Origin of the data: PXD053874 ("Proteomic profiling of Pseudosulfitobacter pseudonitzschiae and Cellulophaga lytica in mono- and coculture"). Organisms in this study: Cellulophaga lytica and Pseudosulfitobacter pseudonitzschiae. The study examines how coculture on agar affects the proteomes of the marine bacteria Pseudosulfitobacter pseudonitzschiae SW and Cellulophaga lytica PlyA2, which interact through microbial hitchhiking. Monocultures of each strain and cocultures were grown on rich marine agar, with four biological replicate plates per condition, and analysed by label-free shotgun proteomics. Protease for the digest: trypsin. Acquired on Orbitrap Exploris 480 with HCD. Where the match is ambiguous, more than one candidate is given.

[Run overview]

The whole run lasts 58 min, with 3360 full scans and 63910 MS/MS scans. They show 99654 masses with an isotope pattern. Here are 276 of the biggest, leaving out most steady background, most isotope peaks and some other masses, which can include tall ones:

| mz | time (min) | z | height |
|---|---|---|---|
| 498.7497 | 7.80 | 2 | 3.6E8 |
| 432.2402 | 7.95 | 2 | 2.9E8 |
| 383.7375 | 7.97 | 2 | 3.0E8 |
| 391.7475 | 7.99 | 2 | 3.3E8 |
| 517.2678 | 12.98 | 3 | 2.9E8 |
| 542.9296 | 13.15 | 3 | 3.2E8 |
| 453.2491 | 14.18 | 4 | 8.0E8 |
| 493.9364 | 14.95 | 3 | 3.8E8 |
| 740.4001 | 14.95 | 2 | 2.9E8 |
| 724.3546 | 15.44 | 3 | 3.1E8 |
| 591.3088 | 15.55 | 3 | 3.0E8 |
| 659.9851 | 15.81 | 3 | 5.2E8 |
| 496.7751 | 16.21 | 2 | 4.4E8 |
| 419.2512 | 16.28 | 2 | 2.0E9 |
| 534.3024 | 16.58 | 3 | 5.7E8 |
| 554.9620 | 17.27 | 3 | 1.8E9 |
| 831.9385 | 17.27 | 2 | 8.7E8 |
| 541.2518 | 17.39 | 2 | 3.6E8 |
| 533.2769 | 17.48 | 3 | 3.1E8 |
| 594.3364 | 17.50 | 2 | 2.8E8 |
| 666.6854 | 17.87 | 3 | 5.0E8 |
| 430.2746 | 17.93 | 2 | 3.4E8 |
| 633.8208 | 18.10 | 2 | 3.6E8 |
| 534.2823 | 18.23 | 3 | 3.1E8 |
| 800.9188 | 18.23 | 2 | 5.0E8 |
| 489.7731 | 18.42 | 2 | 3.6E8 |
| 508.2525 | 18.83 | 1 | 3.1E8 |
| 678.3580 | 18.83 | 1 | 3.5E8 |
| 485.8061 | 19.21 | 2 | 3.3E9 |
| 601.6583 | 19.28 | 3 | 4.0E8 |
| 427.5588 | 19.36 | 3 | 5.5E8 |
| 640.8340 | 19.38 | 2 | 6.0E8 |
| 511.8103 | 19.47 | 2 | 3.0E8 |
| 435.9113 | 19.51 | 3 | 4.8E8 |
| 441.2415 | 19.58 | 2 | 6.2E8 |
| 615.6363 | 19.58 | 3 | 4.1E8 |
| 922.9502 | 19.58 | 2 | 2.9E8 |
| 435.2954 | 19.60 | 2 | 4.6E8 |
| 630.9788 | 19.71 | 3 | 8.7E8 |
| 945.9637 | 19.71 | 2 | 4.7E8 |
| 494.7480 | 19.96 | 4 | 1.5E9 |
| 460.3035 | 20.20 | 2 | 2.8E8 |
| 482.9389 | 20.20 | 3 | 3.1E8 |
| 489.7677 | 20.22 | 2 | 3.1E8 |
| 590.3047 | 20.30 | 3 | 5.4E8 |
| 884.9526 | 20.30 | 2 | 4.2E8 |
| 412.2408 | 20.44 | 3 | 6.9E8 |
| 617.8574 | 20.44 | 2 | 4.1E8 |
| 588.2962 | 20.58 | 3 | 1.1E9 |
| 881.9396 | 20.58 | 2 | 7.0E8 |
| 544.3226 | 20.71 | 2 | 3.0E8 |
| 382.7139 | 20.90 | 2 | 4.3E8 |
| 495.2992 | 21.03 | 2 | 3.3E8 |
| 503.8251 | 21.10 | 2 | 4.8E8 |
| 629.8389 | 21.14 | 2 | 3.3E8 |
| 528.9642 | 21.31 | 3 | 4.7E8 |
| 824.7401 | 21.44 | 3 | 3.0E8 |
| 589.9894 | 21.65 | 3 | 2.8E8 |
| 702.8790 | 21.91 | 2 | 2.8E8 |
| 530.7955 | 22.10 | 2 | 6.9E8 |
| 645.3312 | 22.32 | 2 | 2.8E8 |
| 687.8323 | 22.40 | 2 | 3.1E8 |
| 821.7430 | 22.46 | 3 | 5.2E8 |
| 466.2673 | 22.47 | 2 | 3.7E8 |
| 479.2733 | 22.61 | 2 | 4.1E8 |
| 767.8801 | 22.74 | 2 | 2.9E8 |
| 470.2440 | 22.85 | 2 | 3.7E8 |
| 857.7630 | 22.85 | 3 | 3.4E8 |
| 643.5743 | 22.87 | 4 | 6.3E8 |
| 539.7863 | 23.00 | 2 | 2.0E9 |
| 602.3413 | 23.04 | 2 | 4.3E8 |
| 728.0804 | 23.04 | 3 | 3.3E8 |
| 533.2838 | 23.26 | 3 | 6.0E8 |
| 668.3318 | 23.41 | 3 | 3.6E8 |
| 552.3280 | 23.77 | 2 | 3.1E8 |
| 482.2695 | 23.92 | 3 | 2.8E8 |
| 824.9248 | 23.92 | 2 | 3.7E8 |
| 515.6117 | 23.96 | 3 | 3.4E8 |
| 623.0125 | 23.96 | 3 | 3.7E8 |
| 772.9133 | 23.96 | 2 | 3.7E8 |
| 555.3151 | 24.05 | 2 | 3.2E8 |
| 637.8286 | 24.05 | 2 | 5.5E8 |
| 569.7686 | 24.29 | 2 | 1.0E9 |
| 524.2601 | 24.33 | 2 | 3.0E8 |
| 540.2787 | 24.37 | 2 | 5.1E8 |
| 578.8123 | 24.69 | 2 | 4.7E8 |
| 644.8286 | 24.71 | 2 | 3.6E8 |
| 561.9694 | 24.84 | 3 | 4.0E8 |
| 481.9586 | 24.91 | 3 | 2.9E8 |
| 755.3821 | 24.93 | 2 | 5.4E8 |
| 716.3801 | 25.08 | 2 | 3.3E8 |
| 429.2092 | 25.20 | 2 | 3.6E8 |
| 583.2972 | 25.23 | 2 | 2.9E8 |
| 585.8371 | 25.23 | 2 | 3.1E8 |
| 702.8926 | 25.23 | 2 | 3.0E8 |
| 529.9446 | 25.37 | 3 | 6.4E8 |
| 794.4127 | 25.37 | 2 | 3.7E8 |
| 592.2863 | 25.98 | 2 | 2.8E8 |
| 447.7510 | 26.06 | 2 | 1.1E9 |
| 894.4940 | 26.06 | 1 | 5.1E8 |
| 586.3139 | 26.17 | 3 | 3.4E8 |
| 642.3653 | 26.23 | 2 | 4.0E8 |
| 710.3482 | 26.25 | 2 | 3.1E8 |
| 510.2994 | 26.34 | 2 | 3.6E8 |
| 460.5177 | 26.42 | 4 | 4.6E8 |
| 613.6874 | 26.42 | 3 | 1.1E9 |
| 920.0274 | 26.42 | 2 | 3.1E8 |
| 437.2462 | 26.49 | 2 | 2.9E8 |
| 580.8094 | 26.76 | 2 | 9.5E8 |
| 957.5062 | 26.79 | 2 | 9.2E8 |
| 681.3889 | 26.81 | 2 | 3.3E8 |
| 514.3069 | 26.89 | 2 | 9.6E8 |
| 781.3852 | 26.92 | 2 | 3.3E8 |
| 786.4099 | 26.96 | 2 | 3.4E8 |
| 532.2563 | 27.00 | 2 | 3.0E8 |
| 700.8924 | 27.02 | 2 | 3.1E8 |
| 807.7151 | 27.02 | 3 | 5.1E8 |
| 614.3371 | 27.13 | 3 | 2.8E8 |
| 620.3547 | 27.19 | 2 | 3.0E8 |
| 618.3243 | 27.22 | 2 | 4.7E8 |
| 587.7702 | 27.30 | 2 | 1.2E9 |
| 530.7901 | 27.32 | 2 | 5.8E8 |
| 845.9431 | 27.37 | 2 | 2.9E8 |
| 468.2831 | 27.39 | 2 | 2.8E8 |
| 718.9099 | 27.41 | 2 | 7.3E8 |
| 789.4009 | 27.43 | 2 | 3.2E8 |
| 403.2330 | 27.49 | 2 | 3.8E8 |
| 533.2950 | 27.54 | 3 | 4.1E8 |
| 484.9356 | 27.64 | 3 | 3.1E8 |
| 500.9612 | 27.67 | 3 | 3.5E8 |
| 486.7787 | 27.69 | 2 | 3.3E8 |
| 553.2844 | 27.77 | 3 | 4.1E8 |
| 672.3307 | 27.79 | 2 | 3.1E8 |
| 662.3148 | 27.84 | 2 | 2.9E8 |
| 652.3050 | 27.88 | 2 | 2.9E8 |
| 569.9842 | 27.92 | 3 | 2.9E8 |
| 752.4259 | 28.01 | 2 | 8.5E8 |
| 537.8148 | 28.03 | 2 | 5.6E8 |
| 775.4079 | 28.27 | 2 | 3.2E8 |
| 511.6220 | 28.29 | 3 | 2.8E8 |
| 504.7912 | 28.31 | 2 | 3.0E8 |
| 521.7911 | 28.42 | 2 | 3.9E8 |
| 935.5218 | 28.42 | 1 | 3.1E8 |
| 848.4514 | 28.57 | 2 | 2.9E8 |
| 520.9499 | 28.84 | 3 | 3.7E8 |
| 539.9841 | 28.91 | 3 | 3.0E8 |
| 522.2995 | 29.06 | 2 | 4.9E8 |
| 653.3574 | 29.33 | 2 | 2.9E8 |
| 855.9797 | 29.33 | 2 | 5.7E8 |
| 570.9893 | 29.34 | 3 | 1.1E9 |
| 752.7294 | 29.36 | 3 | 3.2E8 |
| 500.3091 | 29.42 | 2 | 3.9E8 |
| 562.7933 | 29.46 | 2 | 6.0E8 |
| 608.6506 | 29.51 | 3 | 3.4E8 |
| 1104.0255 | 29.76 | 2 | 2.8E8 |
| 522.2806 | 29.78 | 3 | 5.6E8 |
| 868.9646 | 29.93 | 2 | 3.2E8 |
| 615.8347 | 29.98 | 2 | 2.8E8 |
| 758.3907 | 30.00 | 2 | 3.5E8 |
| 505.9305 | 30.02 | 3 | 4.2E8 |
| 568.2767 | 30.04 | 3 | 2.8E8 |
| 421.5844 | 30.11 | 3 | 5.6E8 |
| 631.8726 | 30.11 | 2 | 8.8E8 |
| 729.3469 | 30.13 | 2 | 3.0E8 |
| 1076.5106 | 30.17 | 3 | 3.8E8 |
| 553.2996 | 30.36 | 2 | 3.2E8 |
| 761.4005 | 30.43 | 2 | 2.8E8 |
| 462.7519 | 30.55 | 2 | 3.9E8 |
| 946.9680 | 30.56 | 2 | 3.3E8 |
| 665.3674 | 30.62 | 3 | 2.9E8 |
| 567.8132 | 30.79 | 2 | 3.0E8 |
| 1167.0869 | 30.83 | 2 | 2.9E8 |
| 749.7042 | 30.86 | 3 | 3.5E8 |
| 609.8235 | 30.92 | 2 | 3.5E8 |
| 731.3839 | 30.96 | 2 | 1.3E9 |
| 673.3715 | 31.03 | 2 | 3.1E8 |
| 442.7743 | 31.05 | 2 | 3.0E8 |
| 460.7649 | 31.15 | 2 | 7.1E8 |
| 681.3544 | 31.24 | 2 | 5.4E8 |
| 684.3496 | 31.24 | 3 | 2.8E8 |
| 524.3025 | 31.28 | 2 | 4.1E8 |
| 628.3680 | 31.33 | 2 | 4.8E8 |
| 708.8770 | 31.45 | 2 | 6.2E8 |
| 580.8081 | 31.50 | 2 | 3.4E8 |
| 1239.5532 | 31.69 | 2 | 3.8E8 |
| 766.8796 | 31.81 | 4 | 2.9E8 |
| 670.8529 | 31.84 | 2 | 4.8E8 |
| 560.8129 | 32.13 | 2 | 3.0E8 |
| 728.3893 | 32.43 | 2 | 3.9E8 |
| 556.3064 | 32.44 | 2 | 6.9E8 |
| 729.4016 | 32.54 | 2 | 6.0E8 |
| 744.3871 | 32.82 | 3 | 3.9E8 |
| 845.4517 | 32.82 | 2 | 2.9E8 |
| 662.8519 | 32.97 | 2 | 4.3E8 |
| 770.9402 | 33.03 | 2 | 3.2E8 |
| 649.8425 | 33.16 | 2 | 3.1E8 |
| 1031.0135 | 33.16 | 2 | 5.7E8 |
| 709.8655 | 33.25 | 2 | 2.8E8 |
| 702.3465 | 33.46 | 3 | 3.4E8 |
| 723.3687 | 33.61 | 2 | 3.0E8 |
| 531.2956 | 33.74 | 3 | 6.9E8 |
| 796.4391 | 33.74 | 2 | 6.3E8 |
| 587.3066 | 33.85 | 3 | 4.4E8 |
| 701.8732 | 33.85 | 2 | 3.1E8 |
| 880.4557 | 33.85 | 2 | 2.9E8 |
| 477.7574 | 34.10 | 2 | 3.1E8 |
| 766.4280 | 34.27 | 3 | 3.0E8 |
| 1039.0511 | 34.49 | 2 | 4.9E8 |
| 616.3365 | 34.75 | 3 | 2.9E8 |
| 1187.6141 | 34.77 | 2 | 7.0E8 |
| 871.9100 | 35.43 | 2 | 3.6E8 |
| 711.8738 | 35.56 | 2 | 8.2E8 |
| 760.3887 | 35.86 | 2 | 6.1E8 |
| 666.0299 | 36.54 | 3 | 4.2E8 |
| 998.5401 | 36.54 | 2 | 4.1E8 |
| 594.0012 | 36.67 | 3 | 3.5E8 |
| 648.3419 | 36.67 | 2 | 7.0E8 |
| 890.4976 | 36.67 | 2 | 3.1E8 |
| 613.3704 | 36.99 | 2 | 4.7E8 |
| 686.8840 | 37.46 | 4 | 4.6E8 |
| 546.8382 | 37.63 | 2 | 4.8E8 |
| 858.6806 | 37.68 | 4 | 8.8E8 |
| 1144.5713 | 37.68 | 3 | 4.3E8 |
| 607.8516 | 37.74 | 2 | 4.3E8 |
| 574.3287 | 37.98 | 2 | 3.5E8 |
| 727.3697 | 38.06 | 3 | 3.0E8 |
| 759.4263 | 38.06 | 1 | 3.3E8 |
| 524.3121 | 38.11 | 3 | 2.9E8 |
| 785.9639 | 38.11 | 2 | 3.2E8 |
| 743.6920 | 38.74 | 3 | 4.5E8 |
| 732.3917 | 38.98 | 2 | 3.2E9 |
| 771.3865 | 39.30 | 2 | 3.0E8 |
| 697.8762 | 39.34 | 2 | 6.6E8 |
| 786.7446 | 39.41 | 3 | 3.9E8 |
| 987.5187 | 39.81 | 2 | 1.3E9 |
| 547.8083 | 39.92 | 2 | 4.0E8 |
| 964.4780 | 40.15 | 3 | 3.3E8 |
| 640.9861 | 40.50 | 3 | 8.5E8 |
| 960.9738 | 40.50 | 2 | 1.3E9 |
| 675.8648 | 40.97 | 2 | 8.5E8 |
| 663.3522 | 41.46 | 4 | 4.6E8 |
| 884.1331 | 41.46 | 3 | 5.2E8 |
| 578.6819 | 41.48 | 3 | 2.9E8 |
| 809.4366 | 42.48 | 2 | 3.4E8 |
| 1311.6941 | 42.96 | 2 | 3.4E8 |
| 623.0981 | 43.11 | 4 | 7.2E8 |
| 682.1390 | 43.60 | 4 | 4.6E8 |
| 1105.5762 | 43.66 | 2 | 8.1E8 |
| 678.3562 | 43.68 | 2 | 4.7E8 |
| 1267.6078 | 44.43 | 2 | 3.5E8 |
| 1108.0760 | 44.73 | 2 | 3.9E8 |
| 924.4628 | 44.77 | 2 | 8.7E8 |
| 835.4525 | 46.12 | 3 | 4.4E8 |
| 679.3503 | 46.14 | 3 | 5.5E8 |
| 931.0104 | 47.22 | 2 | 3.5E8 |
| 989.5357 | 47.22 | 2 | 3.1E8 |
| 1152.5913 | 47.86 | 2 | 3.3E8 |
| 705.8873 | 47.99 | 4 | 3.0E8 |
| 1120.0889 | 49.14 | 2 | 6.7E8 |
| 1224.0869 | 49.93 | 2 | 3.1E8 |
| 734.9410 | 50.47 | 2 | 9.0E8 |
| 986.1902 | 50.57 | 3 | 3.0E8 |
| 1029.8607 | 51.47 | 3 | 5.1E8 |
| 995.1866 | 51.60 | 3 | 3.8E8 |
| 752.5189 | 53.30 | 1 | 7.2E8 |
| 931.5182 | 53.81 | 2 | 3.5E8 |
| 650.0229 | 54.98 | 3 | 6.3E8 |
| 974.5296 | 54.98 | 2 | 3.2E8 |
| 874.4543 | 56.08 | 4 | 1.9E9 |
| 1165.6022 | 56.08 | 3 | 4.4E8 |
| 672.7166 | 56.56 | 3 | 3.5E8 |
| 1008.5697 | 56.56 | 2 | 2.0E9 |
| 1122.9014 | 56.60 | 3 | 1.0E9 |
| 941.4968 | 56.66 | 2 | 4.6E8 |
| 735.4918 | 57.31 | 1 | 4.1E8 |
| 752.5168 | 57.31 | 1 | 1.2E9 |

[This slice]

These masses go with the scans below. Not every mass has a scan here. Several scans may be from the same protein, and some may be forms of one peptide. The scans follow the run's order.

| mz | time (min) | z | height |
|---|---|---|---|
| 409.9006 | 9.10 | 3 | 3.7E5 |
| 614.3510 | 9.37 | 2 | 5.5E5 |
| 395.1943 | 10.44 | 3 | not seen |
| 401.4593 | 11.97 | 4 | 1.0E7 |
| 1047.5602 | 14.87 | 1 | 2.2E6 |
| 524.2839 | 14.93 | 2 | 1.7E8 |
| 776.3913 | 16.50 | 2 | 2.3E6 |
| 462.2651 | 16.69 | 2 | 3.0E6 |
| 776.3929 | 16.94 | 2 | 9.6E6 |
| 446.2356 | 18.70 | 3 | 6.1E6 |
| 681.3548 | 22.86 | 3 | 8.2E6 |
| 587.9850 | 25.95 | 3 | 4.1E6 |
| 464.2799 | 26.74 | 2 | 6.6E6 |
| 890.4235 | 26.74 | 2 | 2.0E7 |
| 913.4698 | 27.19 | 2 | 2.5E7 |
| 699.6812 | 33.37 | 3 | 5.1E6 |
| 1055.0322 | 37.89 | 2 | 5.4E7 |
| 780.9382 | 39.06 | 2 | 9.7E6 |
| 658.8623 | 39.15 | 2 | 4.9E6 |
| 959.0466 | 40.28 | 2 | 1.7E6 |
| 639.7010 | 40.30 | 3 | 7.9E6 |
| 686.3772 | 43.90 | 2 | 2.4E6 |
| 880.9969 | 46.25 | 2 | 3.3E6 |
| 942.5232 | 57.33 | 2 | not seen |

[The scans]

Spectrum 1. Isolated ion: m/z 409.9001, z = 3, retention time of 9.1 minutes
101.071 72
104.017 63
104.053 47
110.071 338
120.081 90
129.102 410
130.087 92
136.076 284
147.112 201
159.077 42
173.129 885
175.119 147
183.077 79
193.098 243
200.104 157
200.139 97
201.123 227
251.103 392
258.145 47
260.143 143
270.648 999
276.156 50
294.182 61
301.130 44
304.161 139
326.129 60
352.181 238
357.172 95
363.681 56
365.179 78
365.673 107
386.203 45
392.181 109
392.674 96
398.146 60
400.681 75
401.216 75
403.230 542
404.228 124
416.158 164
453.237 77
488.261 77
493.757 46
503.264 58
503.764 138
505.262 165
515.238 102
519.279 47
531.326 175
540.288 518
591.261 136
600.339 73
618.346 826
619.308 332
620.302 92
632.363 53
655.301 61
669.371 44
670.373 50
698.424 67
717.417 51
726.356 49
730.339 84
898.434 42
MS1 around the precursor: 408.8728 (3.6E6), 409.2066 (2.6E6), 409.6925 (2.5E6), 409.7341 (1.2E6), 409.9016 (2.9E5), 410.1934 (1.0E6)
Best candidate: KIFIHQANEK
Posterior probability: 0.70
From: Beta-ketoacyl-acyl-carrier-protein synthase III (Celly_2083, F0REC9), if the peptide is right
Peak annotations: 101.071 (Imm-Q), 110.071 (Imm-H), 120.081 (Imm-F), 129.102 (y1-H2O), 130.087 (y1-NH3), 147.112 (y1), 258.145 (y2-H2O), 276.156 (y2), 363.681 (y6++), 404.228 (p-NH3+++), 493.757 (y8++), 726.356 (y6)

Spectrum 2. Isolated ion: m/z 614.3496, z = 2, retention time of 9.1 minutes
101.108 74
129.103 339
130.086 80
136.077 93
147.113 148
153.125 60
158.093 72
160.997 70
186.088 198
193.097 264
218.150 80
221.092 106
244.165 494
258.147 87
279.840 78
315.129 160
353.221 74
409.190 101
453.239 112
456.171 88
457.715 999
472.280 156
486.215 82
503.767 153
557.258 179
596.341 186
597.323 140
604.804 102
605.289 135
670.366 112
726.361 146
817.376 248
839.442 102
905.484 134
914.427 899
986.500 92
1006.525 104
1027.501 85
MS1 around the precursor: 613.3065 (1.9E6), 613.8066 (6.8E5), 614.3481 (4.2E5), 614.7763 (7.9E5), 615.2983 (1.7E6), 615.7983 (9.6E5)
Best candidate: KIFIHQANEK
Posterior probability: 0.90
From: Beta-ketoacyl-acyl-carrier-protein synthase III (Celly_2083, F0REC9)
Peak annotations: 101.108 (a1), 129.103 (y1-H2O), 130.086 (y1-NH3), 147.113 (y1), 258.147 (y2-H2O), 726.361 (y6), 839.442 (y7), 986.500 (y8)

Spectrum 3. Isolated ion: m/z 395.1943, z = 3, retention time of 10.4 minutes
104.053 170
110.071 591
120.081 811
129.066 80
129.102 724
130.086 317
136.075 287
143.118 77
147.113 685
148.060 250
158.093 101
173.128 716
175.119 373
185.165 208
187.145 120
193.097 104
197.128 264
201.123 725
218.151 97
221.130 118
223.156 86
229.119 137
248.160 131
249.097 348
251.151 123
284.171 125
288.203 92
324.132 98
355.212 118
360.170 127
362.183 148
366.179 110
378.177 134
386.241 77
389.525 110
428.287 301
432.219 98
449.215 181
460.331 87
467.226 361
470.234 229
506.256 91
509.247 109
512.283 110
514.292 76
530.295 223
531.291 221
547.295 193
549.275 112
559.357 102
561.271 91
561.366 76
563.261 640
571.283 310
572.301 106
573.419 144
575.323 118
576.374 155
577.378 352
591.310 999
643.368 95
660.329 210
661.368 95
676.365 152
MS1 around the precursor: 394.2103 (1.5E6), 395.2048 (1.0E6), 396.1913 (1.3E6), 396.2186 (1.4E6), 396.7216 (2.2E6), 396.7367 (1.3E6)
Best candidate: not identified

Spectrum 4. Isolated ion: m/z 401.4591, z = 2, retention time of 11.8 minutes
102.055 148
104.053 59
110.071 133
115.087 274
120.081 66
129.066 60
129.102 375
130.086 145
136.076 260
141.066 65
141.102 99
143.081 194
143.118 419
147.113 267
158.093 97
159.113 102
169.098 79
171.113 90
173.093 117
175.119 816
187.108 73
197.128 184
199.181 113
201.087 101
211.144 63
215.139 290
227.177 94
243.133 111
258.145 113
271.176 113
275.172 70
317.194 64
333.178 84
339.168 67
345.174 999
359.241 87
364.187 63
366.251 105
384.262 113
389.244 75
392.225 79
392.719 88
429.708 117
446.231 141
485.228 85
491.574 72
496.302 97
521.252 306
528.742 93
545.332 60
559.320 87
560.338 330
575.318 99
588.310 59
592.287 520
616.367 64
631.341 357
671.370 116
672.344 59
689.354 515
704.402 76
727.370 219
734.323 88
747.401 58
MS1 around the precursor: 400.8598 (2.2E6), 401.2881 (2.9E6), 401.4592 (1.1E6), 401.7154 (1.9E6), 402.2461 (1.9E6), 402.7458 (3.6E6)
Best candidate: none found

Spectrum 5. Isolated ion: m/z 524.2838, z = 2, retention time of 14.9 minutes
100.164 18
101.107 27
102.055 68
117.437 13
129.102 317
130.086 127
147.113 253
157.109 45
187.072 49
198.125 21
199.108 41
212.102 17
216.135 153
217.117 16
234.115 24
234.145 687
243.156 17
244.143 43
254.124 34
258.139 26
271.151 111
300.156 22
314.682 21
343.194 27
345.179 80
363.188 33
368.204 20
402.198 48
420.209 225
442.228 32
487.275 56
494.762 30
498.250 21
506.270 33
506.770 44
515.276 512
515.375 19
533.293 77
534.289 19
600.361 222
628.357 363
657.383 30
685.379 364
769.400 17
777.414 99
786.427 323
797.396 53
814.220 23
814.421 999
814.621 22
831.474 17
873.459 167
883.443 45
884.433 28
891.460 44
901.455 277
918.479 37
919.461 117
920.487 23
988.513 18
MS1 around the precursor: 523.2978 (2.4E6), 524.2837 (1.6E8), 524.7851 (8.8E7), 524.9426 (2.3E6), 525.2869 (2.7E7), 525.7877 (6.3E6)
Best candidate: RNPFIGESK
Posterior probability: 0.99
From: Quinol:cytochrome c oxidoreductase quinone-binding subunit 2 (Celly_1861, F0RCI7)
Peak annotations: 101.107 (Imm-K), 102.055 (Imm-E), 129.102 (y1-H2O), 130.086 (y1-NH3), 147.113 (y1), 187.072 (internal GE), 212.102 (internal NP), 216.135 (y2-H2O), 217.117 (y2-NH3), 234.145 (y2), 243.156 (a2), 254.124 (b2-NH3), 258.139 (b4++), 271.151 (b2), 300.156 (internal IGE), 314.682 (b5++), 343.194 (b6++), 345.179 (y3-H2O), 363.188 (y3), 368.204 (b3), 402.198 (y4-H2O), 420.209 (y4), 442.228 (b8-H2O++), 487.275 (a4), 498.250 (b4-NH3), 515.276 (b4), 533.293 (y5), 600.361 (a5), 628.357 (b5), 657.383 (a6), 685.379 (b6), 777.414 (y7), 786.427 (a7), 797.396 (b7-NH3), 814.421 (b7), 873.459 (a8), 883.443 (b8-H2O), 884.433 (b8-NH3), 891.460 (y8), 901.455 (b8)

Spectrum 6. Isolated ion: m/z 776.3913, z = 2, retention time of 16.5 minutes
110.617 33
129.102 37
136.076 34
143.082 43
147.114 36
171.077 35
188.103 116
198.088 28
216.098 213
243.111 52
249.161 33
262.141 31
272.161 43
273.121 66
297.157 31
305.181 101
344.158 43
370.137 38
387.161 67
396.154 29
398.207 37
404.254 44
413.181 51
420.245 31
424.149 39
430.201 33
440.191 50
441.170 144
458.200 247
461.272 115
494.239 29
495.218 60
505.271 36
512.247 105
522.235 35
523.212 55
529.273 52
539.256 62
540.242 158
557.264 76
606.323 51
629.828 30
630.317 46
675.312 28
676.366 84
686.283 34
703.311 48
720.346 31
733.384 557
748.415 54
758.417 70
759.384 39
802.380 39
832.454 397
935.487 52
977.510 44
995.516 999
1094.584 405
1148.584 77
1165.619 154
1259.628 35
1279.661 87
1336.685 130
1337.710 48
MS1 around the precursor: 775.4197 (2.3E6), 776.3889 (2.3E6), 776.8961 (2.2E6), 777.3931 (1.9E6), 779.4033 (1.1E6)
Best candidate: NTGNAVYVGSQGVGTK
Posterior probability: 0.99
From: Rieske domain-containing protein (Celly_1006, F0RE73)
Peak annotations: 129.102 (y1-H2O), 136.076 (Imm-Y), 147.114 (y1), 188.103 (a2), 198.088 (b2-H2O), 216.098 (b2), 243.111 (internal GNA), 273.121 (b3), 305.181 (y3), 344.158 (internal TGNA), 370.137 (b4-NH3), 387.161 (b4), 404.254 (y4), 430.201 (a5), 440.191 (b5-H2O), 441.170 (b5-NH3), 458.200 (b5), 461.272 (y5), 529.273 (a6), 539.256 (b6-H2O), 540.242 (b6-NH3), 557.264 (b6), 676.366 (y7), 703.311 (b7-NH3), 733.384 (y8), 802.380 (b8-NH3), 832.454 (y9), 977.510 (y10-H2O), 995.516 (y10), 1094.584 (y11), 1148.584 (y12-NH3), 1165.619 (y12), 1279.661 (y13), 1336.685 (y14)

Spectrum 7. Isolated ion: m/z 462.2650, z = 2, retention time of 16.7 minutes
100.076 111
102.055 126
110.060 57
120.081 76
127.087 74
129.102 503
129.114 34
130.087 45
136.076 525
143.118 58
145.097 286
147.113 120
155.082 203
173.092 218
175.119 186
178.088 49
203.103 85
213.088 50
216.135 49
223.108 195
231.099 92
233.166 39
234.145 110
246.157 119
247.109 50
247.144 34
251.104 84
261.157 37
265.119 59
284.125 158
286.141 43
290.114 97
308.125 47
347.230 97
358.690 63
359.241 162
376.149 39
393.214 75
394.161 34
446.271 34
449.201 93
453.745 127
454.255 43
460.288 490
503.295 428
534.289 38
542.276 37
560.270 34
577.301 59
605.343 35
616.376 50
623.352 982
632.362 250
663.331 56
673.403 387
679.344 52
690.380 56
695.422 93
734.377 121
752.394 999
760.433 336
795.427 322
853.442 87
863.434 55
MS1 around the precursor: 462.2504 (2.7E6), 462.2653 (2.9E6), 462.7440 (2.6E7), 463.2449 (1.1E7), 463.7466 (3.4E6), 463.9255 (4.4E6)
Best candidate: KYGIDISK
Posterior probability: 0.99
From: protein-tyrosine-phosphatase (Celly_0002, F0REP5)
Peak annotations: 129.102 (y1-H2O), 130.087 (y1-NH3), 136.076 (Imm-Y), 147.113 (y1), 216.135 (y2-H2O), 234.145 (y2), 347.230 (y3), 560.270 (b5-NH3), 577.301 (b5), 632.362 (y6), 690.380 (b6), 795.427 (y7)
Probably mixed in: YSGIGATVR (2+), giving 175.119 (y1), 251.104 (b2), 308.125 (b3), 446.271 (y4), 503.295 (y5), 616.376 (y6), 673.403 (y7), 760.433 (y8)

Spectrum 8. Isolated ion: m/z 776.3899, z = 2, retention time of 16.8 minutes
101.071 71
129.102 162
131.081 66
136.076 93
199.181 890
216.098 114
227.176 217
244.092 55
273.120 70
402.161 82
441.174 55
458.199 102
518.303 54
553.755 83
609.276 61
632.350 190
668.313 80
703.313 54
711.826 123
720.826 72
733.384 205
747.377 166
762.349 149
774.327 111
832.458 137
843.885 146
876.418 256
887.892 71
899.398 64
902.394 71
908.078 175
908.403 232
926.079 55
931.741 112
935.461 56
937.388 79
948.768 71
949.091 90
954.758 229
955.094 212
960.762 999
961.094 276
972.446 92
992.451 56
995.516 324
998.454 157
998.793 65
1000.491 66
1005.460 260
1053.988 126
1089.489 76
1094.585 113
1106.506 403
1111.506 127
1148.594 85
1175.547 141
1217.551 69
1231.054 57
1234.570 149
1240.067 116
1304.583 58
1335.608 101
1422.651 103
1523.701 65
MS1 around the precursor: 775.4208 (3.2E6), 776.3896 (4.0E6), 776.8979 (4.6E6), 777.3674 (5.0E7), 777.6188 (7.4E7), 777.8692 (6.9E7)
Same precursor as scan 6 and at about the same time. Shared peaks include that scan's b2, b3, b5, y8, y9, y10 and y11.
Best candidate: NTGNAVYVGSQGVGTK
Posterior probability: 0.90
From: Rieske domain-containing protein (Celly_1006, F0RE73)
Peak annotations: 101.071 (Imm-Q), 129.102 (y1-H2O), 136.076 (Imm-Y), 216.098 (b2), 273.120 (b3), 441.174 (b5-NH3), 458.199 (b5), 733.384 (y8), 832.458 (y9), 876.418 (b9), 995.516 (y10), 1094.585 (y11), 1148.594 (y12-NH3)

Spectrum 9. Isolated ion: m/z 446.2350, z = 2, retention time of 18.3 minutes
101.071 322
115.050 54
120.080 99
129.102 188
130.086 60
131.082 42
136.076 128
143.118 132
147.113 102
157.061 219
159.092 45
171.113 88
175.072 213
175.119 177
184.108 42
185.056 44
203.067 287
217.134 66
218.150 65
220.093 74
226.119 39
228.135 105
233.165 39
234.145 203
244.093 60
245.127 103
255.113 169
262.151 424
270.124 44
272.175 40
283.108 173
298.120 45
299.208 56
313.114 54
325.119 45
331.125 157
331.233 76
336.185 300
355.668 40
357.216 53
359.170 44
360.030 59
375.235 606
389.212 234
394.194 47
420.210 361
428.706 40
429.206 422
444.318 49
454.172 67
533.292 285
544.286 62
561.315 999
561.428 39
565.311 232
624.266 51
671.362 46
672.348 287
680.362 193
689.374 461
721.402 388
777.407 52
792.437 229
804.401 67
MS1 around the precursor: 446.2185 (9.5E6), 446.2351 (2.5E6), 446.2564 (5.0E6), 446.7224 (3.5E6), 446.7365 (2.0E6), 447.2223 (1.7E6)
Against scan 5, the neutral mass is about 156.10 Da lighter. The peaks in common include that scan's y1, y2, y4, y5 and y7. Moved by the same mass: scan 5's b4 to 359.170 (b3 here).
Best candidate: NPFIGESK
Posterior probability: 0.99
From: Quinol:cytochrome c oxidoreductase quinone-binding subunit 2 (Celly_1861, F0RCI7)
Peak annotations: 120.080 (Imm-F), 129.102 (y1-H2O), 130.086 (y1-NH3), 147.113 (y1), 184.108 (a2), 234.145 (y2), 359.170 (b3), 389.212 (y7++), 420.210 (y4), 533.292 (y5), 680.362 (y6), 777.407 (y7)
Probably mixed in: SDQWISR (2+), giving 175.119 (y1), 203.067 (b2), 262.151 (y2), 331.125 (b3), 375.235 (y3), 561.315 (y4), 689.374 (y5), 804.401 (y6)

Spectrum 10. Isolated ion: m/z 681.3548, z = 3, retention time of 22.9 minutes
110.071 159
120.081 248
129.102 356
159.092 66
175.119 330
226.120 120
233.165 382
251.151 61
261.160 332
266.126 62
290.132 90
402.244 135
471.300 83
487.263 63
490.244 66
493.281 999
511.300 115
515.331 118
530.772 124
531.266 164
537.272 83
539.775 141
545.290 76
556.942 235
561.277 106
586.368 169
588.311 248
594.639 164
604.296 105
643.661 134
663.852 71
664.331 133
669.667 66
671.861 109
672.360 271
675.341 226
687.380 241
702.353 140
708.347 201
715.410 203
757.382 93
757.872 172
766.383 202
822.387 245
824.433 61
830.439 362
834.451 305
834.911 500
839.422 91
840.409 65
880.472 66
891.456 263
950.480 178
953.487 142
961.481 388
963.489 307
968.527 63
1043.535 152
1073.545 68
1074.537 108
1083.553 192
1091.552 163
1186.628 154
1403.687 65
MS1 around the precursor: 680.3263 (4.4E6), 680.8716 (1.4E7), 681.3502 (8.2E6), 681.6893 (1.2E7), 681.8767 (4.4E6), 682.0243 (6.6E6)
Best candidate: IFIHQANEKMDEAIVQR
Posterior probability: 0.99
From: Beta-ketoacyl-acyl-carrier-protein synthase III (Celly_2083, F0REC9)
Peak annotations: 110.071 (Imm-H), 120.081 (Imm-F), 175.119 (y1), 233.165 (a2), 251.151 (internal IH), 261.160 (b2), 266.126 (internal HQ), 402.244 (y3), 511.300 (b4), 515.331 (y4), 545.290 (y9++), 556.942 (y14+++), 586.368 (y5), 594.639 (y15+++), 643.661 (y16+++), 664.331 (b11++), 702.353 (y12++), 715.410 (y6), 757.382 (y13-H2O++), 757.872 (y13-NH3++), 766.383 (y13++), 830.439 (y7), 834.911 (y14++), 891.456 (y15++), 953.487 (b8), 961.481 (y8), 1403.687 (y12)
Probably mixed in: RFGEAFNKQEFVTTNPR (3+), giving 487.263 (y4), 490.244 (b4), 561.277 (b5), 588.311 (y5), 687.380 (y6), 708.347 (b6), 822.387 (b7), 834.451 (y7), 950.480 (b8), 963.489 (y8), 1091.552 (y9)

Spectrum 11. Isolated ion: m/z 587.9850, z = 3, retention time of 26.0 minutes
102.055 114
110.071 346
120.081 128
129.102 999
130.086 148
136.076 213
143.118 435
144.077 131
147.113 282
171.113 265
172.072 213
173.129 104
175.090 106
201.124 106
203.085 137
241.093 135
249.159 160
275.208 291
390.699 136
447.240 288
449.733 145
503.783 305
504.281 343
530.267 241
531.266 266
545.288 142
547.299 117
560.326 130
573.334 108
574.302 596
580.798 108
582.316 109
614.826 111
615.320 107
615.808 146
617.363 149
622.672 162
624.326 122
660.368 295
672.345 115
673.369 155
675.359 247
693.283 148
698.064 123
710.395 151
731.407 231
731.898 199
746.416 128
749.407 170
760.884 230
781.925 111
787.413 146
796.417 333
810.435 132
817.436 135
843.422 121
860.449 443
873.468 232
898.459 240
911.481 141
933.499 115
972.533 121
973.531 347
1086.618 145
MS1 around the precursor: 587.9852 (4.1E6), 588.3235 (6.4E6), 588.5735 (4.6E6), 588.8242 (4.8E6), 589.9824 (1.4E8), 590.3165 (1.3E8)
Best candidate: KIYEFAVTHVPQAMK
Posterior probability: 0.99
From: Beta-ketoacyl-acyl-carrier-protein synthase III (Celly_2083, F0REC9)
Peak annotations: 102.055 (Imm-E), 110.071 (Imm-H), 120.081 (Imm-F), 129.102 (y1-H2O), 130.086 (y1-NH3), 136.076 (Imm-Y), 147.113 (y1), 447.240 (y8-H2O++), 545.288 (b9++), 574.302 (y5), 582.316 (p-NH3+++), 614.826 (y11++), 673.369 (y6), 760.884 (y13++), 810.435 (y7), 817.436 (y14++), 911.481 (y8)
Probably mixed in: NGSLLFRPGGHGALIENLNDKK (4+), giving 172.072 (b2), 275.208 (y2), 504.281 (y4), 617.363 (y5), 731.407 (y6), 860.449 (y7), 973.531 (y8), 1086.618 (y9)

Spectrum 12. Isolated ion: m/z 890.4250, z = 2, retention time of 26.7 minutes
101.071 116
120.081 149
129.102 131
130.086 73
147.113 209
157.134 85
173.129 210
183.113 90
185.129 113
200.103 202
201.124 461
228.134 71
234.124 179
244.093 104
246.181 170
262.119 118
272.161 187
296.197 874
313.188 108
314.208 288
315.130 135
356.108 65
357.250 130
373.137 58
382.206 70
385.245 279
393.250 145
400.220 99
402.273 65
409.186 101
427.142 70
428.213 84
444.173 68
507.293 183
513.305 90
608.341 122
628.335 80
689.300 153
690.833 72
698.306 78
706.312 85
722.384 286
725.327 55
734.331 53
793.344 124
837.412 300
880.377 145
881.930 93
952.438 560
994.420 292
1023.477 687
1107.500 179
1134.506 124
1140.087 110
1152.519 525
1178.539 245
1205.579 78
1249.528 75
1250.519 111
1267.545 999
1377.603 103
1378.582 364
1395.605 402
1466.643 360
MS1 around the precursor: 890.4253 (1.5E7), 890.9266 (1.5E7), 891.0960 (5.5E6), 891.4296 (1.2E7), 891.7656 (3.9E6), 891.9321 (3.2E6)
Best candidate: LSLAQDEADDNTNFVK
Posterior probability: 0.99
From: Quinol:cytochrome c oxidoreductase quinone-binding subunit 2 (Celly_1861, F0RCI7)
Peak annotations: 101.071 (Imm-Q), 120.081 (Imm-F), 129.102 (y1-H2O), 130.086 (y1-NH3), 147.113 (y1), 157.134 (internal LA-CO), 173.129 (a2), 183.113 (b2-H2O), 185.129 (internal LA), 200.103 (internal AQ), 201.124 (b2), 234.124 (internal NF-CO), 244.093 (internal QD), 246.181 (y2), 262.119 (internal NF), 272.161 (internal SLA), 296.197 (b3-H2O), 313.188 (internal LAQ), 314.208 (b3), 315.130 (internal AQD), 357.250 (a4), 373.137 (internal QDE), 385.245 (b4), 393.250 (y3), 400.220 (internal SLAQ), 428.213 (internal LAQD), 444.173 (internal AQDE), 507.293 (y4), 513.305 (b5), 608.341 (y5), 628.335 (b6), 689.300 (y12-H2O++), 698.306 (y12++), 722.384 (y6), 837.412 (y7), 952.438 (y8), 1023.477 (y9), 1134.506 (y10-H2O), 1152.519 (y10), 1249.528 (y11-H2O), 1250.519 (y11-NH3), 1267.545 (y11), 1377.603 (y12-H2O), 1378.582 (y12-NH3), 1395.605 (y12), 1466.643 (y13)

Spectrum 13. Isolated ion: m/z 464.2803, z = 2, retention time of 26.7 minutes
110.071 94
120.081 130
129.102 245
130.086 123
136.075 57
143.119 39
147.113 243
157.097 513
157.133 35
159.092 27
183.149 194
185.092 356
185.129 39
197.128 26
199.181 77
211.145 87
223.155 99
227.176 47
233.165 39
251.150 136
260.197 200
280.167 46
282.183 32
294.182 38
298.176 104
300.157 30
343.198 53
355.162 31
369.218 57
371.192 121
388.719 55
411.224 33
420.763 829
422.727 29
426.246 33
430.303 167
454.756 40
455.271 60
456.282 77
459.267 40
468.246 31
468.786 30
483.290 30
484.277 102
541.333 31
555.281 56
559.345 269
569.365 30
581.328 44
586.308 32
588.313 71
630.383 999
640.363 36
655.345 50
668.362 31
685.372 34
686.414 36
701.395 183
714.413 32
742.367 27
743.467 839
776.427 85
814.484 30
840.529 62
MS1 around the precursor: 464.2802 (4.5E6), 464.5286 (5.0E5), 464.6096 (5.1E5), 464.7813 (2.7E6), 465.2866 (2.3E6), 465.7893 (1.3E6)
Best candidate: SPLAEGILK
Posterior probability: 0.99
From: protein-tyrosine-phosphatase (Celly_0002, F0REP5)
Peak annotations: 129.102 (y1-H2O), 130.086 (y1-NH3), 147.113 (y1), 157.097 (a2), 157.133 (internal LA-CO), 183.149 (internal PL-CO), 185.092 (b2), 185.129 (internal LA), 199.181 (internal IL-CO), 211.145 (internal PL), 227.176 (internal IL), 260.197 (y2), 280.167 (b3-H2O), 282.183 (internal PLA), 298.176 (b3), 300.157 (internal EGI), 371.192 (internal LAEG), 411.224 (internal PLAE), 420.763 (y8++), 430.303 (y4), 455.271 (p-H2O++), 468.246 (internal PLAEG), 541.333 (y5-H2O), 555.281 (b6), 559.345 (y5), 581.328 (internal PLAEGI), 630.383 (y6), 640.363 (a7), 668.362 (b7), 743.467 (y7)

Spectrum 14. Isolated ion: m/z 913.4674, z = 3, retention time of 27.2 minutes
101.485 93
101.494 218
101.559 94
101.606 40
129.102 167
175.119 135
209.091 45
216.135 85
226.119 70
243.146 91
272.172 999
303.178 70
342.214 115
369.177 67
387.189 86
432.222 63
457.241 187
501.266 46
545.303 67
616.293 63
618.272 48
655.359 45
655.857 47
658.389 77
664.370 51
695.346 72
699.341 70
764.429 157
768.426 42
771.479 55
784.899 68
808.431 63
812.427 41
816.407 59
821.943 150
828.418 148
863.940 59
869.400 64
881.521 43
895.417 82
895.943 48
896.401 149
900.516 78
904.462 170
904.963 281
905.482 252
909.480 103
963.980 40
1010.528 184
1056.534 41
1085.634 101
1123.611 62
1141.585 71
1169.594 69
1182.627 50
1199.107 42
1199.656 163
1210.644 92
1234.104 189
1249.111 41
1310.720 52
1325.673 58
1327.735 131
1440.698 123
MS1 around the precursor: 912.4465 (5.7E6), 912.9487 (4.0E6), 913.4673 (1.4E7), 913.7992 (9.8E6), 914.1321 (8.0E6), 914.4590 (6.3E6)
Best candidate: NKVDPTIISVDSAGTAGYHIGSAPDPR
Posterior probability: 0.90
From: protein-tyrosine-phosphatase (Celly_0002, F0REP5)
Peak annotations: 175.119 (y1), 226.119 (b2-NH3), 243.146 (b2), 272.172 (y2), 342.214 (b3), 457.241 (b4), 699.341 (y7), 768.426 (b7), 812.427 (y8), 963.980 (b19++), 1141.585 (y23++), 1182.627 (b11), 1234.104 (b25++)
Probably mixed in: VASKDDSLTTLNTAFSR (2+), giving 501.266 (b5), 616.293 (b6), 695.346 (y6), 808.431 (y7), 816.407 (b8), 909.480 (y8), 1010.528 (y9), 1123.611 (y10), 1210.644 (y11), 1325.673 (y12), 1440.698 (y13)

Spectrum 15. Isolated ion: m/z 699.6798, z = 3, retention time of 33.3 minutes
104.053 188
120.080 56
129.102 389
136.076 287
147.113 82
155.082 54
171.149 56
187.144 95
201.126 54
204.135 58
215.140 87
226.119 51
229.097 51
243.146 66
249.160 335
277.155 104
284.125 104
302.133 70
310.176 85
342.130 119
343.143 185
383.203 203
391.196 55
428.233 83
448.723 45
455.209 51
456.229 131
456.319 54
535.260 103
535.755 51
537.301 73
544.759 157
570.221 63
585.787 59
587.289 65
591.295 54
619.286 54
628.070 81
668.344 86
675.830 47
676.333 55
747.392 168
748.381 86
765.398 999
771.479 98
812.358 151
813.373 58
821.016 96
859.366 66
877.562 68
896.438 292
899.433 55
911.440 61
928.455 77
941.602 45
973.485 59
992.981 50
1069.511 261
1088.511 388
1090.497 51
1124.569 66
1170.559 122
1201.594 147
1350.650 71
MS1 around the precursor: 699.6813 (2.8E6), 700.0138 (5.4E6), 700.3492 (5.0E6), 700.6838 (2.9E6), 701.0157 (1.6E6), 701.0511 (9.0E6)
Best candidate: LYNKPMPEDIMPMNIYK
Posterior probability: 0.99
From: Beta-ketoacyl-acyl-carrier-protein synthase III (Celly_2083, F0REC9)
Peak annotations: 104.053 (Imm-M), 129.102 (y1-H2O), 136.076 (Imm-Y), 147.113 (y1), 243.146 (internal NK), 249.160 (a2), 277.155 (b2), 310.176 (y2), 342.130 (internal PED), 343.143 (internal PMN), 383.203 (y6++), 391.196 (b3), 448.723 (y7++), 456.229 (internal PMNI), 535.755 (b9-H2O++), 537.301 (y4), 544.759 (b9++), 570.221 (internal PMPED), 668.344 (y5), 675.830 (y11++), 676.333 (y11++ 13C), 747.392 (b6), 765.398 (y6), 896.438 (y7), 973.485 (b8), 1088.511 (b9), 1201.594 (b10), 1350.650 (y11)

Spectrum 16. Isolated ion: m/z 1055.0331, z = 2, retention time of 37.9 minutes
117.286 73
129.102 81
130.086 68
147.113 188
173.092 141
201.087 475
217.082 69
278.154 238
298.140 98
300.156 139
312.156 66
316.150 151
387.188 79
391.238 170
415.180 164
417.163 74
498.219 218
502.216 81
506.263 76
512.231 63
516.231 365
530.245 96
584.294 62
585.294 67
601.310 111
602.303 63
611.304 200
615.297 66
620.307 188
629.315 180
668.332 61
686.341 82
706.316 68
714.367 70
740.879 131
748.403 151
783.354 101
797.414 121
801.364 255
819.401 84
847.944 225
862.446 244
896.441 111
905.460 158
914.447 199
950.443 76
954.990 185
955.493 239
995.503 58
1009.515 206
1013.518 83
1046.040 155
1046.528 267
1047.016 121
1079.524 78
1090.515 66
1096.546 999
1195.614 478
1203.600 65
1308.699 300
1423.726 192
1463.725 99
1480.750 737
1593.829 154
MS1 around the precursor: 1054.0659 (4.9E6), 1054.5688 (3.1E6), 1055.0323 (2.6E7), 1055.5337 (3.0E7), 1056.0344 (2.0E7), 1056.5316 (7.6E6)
Best candidate: no confident match

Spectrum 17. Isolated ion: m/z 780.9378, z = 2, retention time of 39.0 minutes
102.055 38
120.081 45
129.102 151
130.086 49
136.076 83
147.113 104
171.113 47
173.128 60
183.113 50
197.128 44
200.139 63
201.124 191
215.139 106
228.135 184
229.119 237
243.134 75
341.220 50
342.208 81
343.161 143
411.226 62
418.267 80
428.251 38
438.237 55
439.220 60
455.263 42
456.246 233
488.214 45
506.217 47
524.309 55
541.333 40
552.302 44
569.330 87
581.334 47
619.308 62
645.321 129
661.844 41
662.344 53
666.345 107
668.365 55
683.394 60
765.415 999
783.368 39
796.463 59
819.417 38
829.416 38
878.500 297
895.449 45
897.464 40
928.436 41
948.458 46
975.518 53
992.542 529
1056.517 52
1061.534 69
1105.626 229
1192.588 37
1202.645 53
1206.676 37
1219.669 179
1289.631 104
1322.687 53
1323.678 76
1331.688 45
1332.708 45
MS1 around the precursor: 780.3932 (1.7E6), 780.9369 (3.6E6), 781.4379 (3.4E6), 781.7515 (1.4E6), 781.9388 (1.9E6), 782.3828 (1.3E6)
Best candidate: IDLNLNLPSYSALK
Posterior probability: 0.99
From: Rieske domain-containing protein (Celly_1006, F0RE73)
Peak annotations: 129.102 (y1-H2O), 130.086 (y1-NH3), 136.076 (Imm-Y), 147.113 (y1), 200.139 (internal LN-CO), 201.124 (a2), 228.135 (internal LN), 229.119 (b2), 341.220 (internal LNL), 343.161 (internal DLN), 418.267 (y4), 428.251 (a4), 438.237 (b4-H2O), 439.220 (b4-NH3), 455.263 (internal LNLN), 456.246 (b4), 541.333 (a5), 552.302 (b5-NH3), 569.330 (b5), 581.334 (y5), 619.308 (internal PSYSAL), 666.345 (b6-NH3), 668.365 (y6), 765.415 (y7), 796.463 (b7), 878.500 (y8), 975.518 (y9-NH3), 992.542 (y9), 1105.626 (y10), 1202.645 (y11-NH3), 1219.669 (y11)
Probably mixed in: GLTPMLEWWDGKK (2+), giving 171.113 (b2), 819.417 (y6), 948.458 (y7), 1192.588 (y9), 1289.631 (y10)

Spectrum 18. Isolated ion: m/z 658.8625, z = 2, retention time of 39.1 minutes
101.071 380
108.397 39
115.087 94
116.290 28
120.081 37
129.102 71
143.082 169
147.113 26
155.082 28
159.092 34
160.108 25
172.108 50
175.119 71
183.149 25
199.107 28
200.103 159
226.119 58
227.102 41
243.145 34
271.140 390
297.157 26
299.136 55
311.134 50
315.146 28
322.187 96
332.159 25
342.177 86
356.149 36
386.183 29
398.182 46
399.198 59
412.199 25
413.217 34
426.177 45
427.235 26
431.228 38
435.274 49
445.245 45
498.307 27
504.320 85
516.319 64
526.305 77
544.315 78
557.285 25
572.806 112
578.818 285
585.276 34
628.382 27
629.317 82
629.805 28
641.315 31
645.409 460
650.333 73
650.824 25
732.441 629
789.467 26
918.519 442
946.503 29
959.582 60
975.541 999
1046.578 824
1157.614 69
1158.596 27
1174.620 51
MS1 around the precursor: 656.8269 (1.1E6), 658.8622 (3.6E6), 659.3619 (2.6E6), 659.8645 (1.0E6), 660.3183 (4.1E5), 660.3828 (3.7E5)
Best candidate: AAQAGWSPLLFR
Posterior probability: 0.99
From: Quinol:cytochrome c oxidoreductase quinone-binding subunit 2 (Celly_1861, F0RCI7)
Peak annotations: 101.071 (Imm-Q), 115.087 (a2), 120.081 (Imm-F), 143.082 (b2), 159.092 (Imm-W), 172.108 (internal AQ-CO), 175.119 (y1), 200.103 (internal AQ), 243.145 (a3), 271.140 (b3), 315.146 (internal AGW), 322.187 (y2), 342.177 (b4), 399.198 (b5), 435.274 (y3), 557.285 (a6), 578.818 (y10-H2O++), 585.276 (b6), 628.382 (y5-NH3), 645.409 (y5), 732.441 (y6), 918.519 (y7), 975.541 (y8), 1046.578 (y9), 1157.614 (y10-NH3)

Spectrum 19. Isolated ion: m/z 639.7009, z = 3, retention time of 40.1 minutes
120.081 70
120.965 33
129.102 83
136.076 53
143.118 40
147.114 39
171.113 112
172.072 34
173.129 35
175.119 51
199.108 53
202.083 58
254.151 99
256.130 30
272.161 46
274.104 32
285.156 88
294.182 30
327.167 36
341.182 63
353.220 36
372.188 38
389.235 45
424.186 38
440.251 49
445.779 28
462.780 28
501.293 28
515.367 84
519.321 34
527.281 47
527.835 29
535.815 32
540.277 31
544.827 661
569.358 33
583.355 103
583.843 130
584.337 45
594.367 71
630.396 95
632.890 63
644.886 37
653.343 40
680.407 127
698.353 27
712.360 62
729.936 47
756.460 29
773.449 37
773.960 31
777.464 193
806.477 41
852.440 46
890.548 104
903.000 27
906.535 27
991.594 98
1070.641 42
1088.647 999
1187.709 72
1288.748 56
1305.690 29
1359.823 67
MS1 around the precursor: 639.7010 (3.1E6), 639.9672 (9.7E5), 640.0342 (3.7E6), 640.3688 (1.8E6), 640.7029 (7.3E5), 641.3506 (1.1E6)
Best candidate: LGNSSVATVPTLFDLVKR
Posterior probability: 0.99
From: Beta-ketoacyl-acyl-carrier-protein synthase III (Celly_2083, F0REC9)
Peak annotations: 120.081 (Imm-F), 143.118 (a2), 171.113 (b2), 172.072 (internal GN), 175.119 (y1), 199.108 (internal PT), 202.083 (internal NS), 254.151 (internal VAT-H2O), 272.161 (internal VAT), 285.156 (b3), 372.188 (b4), 389.235 (y6++), 445.779 (y7++), 515.367 (y4), 540.277 (b6-H2O), 544.827 (y9++), 594.367 (y10++), 630.396 (y5), 644.886 (y11++), 680.407 (y12++), 712.360 (b8-H2O), 729.936 (y13++), 773.449 (y14++), 777.464 (y6), 890.548 (y7), 991.594 (y8), 1070.641 (y9-H2O), 1088.647 (y9), 1187.709 (y10)

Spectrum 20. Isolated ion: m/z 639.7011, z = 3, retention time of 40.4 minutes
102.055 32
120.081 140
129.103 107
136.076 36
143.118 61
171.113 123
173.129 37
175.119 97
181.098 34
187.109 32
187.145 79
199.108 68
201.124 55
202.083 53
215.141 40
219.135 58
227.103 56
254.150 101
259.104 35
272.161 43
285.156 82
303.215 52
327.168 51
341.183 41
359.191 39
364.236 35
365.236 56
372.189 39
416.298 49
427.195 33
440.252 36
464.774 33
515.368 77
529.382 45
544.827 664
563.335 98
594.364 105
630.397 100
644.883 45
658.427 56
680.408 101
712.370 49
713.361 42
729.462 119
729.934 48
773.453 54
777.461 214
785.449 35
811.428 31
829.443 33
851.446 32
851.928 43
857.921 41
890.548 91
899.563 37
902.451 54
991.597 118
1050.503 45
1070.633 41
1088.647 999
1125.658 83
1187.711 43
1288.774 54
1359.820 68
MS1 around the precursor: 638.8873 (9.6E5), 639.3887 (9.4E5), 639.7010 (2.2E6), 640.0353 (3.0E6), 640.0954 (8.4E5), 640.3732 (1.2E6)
The same precursor as scan 19 and at about the same time. Recurring here: scan 19's y9, y9++, y10, y10++, y11++, y12++, y13++ and y14++.
Best candidate: LGNSSVATVPTLFDLVKR
Posterior probability: 0.99
From: Beta-ketoacyl-acyl-carrier-protein synthase III (Celly_2083, F0REC9)
Peak annotations: 120.081 (Imm-F), 143.118 (a2), 171.113 (b2), 173.129 (internal TV-CO), 175.119 (y1), 181.098 (internal PT-H2O), 187.109 (internal SV), 187.145 (internal TL-CO), 199.108 (internal PT), 201.124 (internal TV), 202.083 (internal NS), 215.141 (internal TL), 254.150 (internal VAT-H2O), 259.104 (internal GNS), 272.161 (internal VAT), 285.156 (b3), 303.215 (y2), 359.191 (internal SVAT), 372.189 (b4), 515.368 (y4), 544.827 (y9++), 594.364 (y10++), 630.397 (y5), 644.883 (y11++), 680.408 (y12++), 712.370 (b8-H2O), 729.934 (y13++), 773.453 (y14++), 777.461 (y6), 811.428 (b9-H2O), 829.443 (b9), 890.548 (y7), 991.597 (y8), 1070.633 (y9-H2O), 1088.647 (y9), 1187.711 (y10), 1288.774 (y11), 1359.820 (y12)

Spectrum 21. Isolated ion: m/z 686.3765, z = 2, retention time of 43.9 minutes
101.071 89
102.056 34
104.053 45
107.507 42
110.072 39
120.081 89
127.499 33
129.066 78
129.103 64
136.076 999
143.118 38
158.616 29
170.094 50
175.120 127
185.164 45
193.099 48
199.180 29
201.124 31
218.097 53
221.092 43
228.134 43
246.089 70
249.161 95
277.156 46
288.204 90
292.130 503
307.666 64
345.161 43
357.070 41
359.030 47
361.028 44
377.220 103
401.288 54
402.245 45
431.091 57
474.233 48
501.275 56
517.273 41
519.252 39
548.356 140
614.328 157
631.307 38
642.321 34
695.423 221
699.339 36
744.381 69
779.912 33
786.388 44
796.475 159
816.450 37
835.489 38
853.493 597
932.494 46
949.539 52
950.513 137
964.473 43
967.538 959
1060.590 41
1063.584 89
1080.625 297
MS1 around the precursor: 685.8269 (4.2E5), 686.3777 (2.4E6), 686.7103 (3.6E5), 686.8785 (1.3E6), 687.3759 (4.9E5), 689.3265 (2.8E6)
Best candidate: AGYLNGTFFLIR
Posterior probability: 0.99
From: Quinol:cytochrome c oxidoreductase quinone-binding subunit 2 (Celly_1861, F0RCI7)
Peak annotations: 101.071 (a2), 120.081 (Imm-F), 129.066 (b2), 136.076 (Imm-Y), 175.120 (y1), 193.099 (internal GY-CO), 221.092 (internal GY), 228.134 (internal LN), 249.161 (internal YL-CO), 277.156 (internal YL), 288.204 (y2), 292.130 (b3), 401.288 (y3), 519.252 (b5), 548.356 (y4), 695.423 (y5), 796.475 (y6), 835.489 (y7-H2O), 853.493 (y7), 949.539 (y8-H2O), 950.513 (y8-NH3), 967.538 (y8), 1063.584 (y9-NH3), 1080.625 (y9)

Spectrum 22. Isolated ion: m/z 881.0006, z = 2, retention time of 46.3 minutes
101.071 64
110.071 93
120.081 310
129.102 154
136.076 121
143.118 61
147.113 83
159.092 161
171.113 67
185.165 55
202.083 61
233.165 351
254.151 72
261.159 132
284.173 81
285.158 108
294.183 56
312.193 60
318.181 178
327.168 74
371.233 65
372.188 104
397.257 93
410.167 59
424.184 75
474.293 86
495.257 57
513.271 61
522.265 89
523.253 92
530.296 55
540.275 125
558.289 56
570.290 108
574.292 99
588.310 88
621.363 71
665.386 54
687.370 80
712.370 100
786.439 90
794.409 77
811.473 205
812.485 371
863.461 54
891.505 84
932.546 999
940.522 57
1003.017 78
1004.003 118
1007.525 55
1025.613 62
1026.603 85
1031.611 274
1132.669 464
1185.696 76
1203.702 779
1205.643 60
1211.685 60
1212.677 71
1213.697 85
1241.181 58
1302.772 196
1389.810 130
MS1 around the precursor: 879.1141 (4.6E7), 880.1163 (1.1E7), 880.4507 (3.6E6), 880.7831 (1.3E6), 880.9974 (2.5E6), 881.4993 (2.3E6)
Relative to scan 19, the neutral mass is about 156.09 Da lighter. Recurring here: that scan's b2, b3 and b4. Moved by the same mass: scan 19's y5 to 474.293 (y4 here), y6 to 621.363 (y5 here), y9 to 932.546 (y8 here), y10 to 1031.611 (y9 here).
Best candidate: LGNSSVATVPTLFDLVK
Posterior probability: 0.90
From: Beta-ketoacyl-acyl-carrier-protein synthase III (Celly_2083, F0REC9)
Peak annotations: 120.081 (Imm-F), 129.102 (y1-H2O), 143.118 (a2), 147.113 (y1), 171.113 (b2), 202.083 (internal NS), 233.165 (internal LF-CO), 261.159 (internal LF), 285.158 (b3), 294.183 (internal PTL-H2O), 312.193 (internal PTL), 371.233 (internal VATV), 372.188 (b4), 474.293 (y4), 530.296 (a6), 540.275 (b6-H2O), 558.289 (b6), 574.292 (internal PTLFD), 621.363 (y5), 687.370 (internal PTLFDL), 712.370 (b8-H2O), 932.546 (y8), 1031.611 (y9), 1132.669 (y10), 1185.696 (y11-H2O), 1203.702 (y11), 1302.772 (y12), 1389.810 (y13)

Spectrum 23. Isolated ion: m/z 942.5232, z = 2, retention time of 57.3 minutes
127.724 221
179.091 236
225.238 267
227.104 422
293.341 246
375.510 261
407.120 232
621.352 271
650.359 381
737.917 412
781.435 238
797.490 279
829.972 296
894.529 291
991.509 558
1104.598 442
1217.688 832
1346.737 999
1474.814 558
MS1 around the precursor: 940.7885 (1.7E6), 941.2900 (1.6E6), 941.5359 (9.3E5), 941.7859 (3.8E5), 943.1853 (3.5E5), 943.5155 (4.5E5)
Best candidate: no confident match

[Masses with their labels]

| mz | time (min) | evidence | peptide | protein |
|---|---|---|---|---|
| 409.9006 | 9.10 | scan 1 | KIFIHQANEK (uncertain) | Beta-ketoacyl-acyl-carrier-protein synthase III (F0REC9), if the peptide is right |
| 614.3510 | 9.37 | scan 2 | KIFIHQANEK | Beta-ketoacyl-acyl-carrier-protein synthase III (F0REC9) |
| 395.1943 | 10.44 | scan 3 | unassigned | - |
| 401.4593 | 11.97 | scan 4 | unassigned | - |
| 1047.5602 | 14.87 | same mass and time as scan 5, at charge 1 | RNPFIGESK | Quinol:cytochrome c oxidoreductase quinone-binding subunit 2 (F0RCI7) |
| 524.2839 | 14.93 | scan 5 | RNPFIGESK | Quinol:cytochrome c oxidoreductase quinone-binding subunit 2 (F0RCI7) |
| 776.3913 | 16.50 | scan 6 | NTGNAVYVGSQGVGTK | Rieske domain-containing protein (F0RE73) |
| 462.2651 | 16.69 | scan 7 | KYGIDISK | protein-tyrosine-phosphatase (F0REP5) |
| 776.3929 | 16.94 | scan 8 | NTGNAVYVGSQGVGTK | Rieske domain-containing protein (F0RE73) |
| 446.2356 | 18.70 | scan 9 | NPFIGESK | Quinol:cytochrome c oxidoreductase quinone-binding subunit 2 (F0RCI7) |
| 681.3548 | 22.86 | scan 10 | IFIHQANEKMDEAIVQR | Beta-ketoacyl-acyl-carrier-protein synthase III (F0REC9) |
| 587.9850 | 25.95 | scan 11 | KIYEFAVTHVPQAMK | Beta-ketoacyl-acyl-carrier-protein synthase III (F0REC9) |
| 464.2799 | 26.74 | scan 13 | SPLAEGILK | protein-tyrosine-phosphatase (F0REP5) |
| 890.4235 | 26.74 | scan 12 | LSLAQDEADDNTNFVK | Quinol:cytochrome c oxidoreductase quinone-binding subunit 2 (F0RCI7) |
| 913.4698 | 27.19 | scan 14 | NKVDPTIISVDSAGTAGYHIGSAPDPR | protein-tyrosine-phosphatase (F0REP5) |
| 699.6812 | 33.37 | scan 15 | LYNKPMPEDIMPMNIYK | Beta-ketoacyl-acyl-carrier-protein synthase III (F0REC9) |
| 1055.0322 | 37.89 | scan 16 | unassigned | - |
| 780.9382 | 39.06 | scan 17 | IDLNLNLPSYSALK | Rieske domain-containing protein (F0RE73) |
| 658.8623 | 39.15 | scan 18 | AAQAGWSPLLFR | Quinol:cytochrome c oxidoreductase quinone-binding subunit 2 (F0RCI7) |
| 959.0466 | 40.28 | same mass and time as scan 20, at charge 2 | LGNSSVATVPTLFDLVKR | Beta-ketoacyl-acyl-carrier-protein synthase III (F0REC9) |
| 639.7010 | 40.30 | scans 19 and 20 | LGNSSVATVPTLFDLVKR | Beta-ketoacyl-acyl-carrier-protein synthase III (F0REC9) |
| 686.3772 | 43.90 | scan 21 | AGYLNGTFFLIR | Quinol:cytochrome c oxidoreductase quinone-binding subunit 2 (F0RCI7) |
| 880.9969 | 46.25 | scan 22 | LGNSSVATVPTLFDLVK | Beta-ketoacyl-acyl-carrier-protein synthase III (F0REC9) |
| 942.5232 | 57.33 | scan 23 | unassigned | - |

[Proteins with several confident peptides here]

- Scans 2, 10, 11, 15, 19, 20 and 22: 6 peptides of Beta-ketoacyl-acyl-carrier-protein synthase III (Celly_2083, F0REC9). These scans cover residues 236-250, 265-282 and 286-320 of its 352 residues. Scan 1 may belong here too.
- Scans 5, 9, 12, 18 and 21: 5 peptides of Quinol:cytochrome c oxidoreductase quinone-binding subunit 2 (Celly_1861, F0RCI7). These scans cover residues 115-126, 175-186, 204-219 and 429-437 of its 441 residues.
- Scans 6, 8 and 17: 2 peptides of Rieske domain-containing protein (Celly_1006, F0RE73). These scans cover residues 34-63 of its 147 residues.
- Scans 7, 13 and 14: 3 peptides of protein-tyrosine-phosphatase (Celly_0002, F0REP5). These scans cover residues 15-50 and 57-64 of its 151 residues.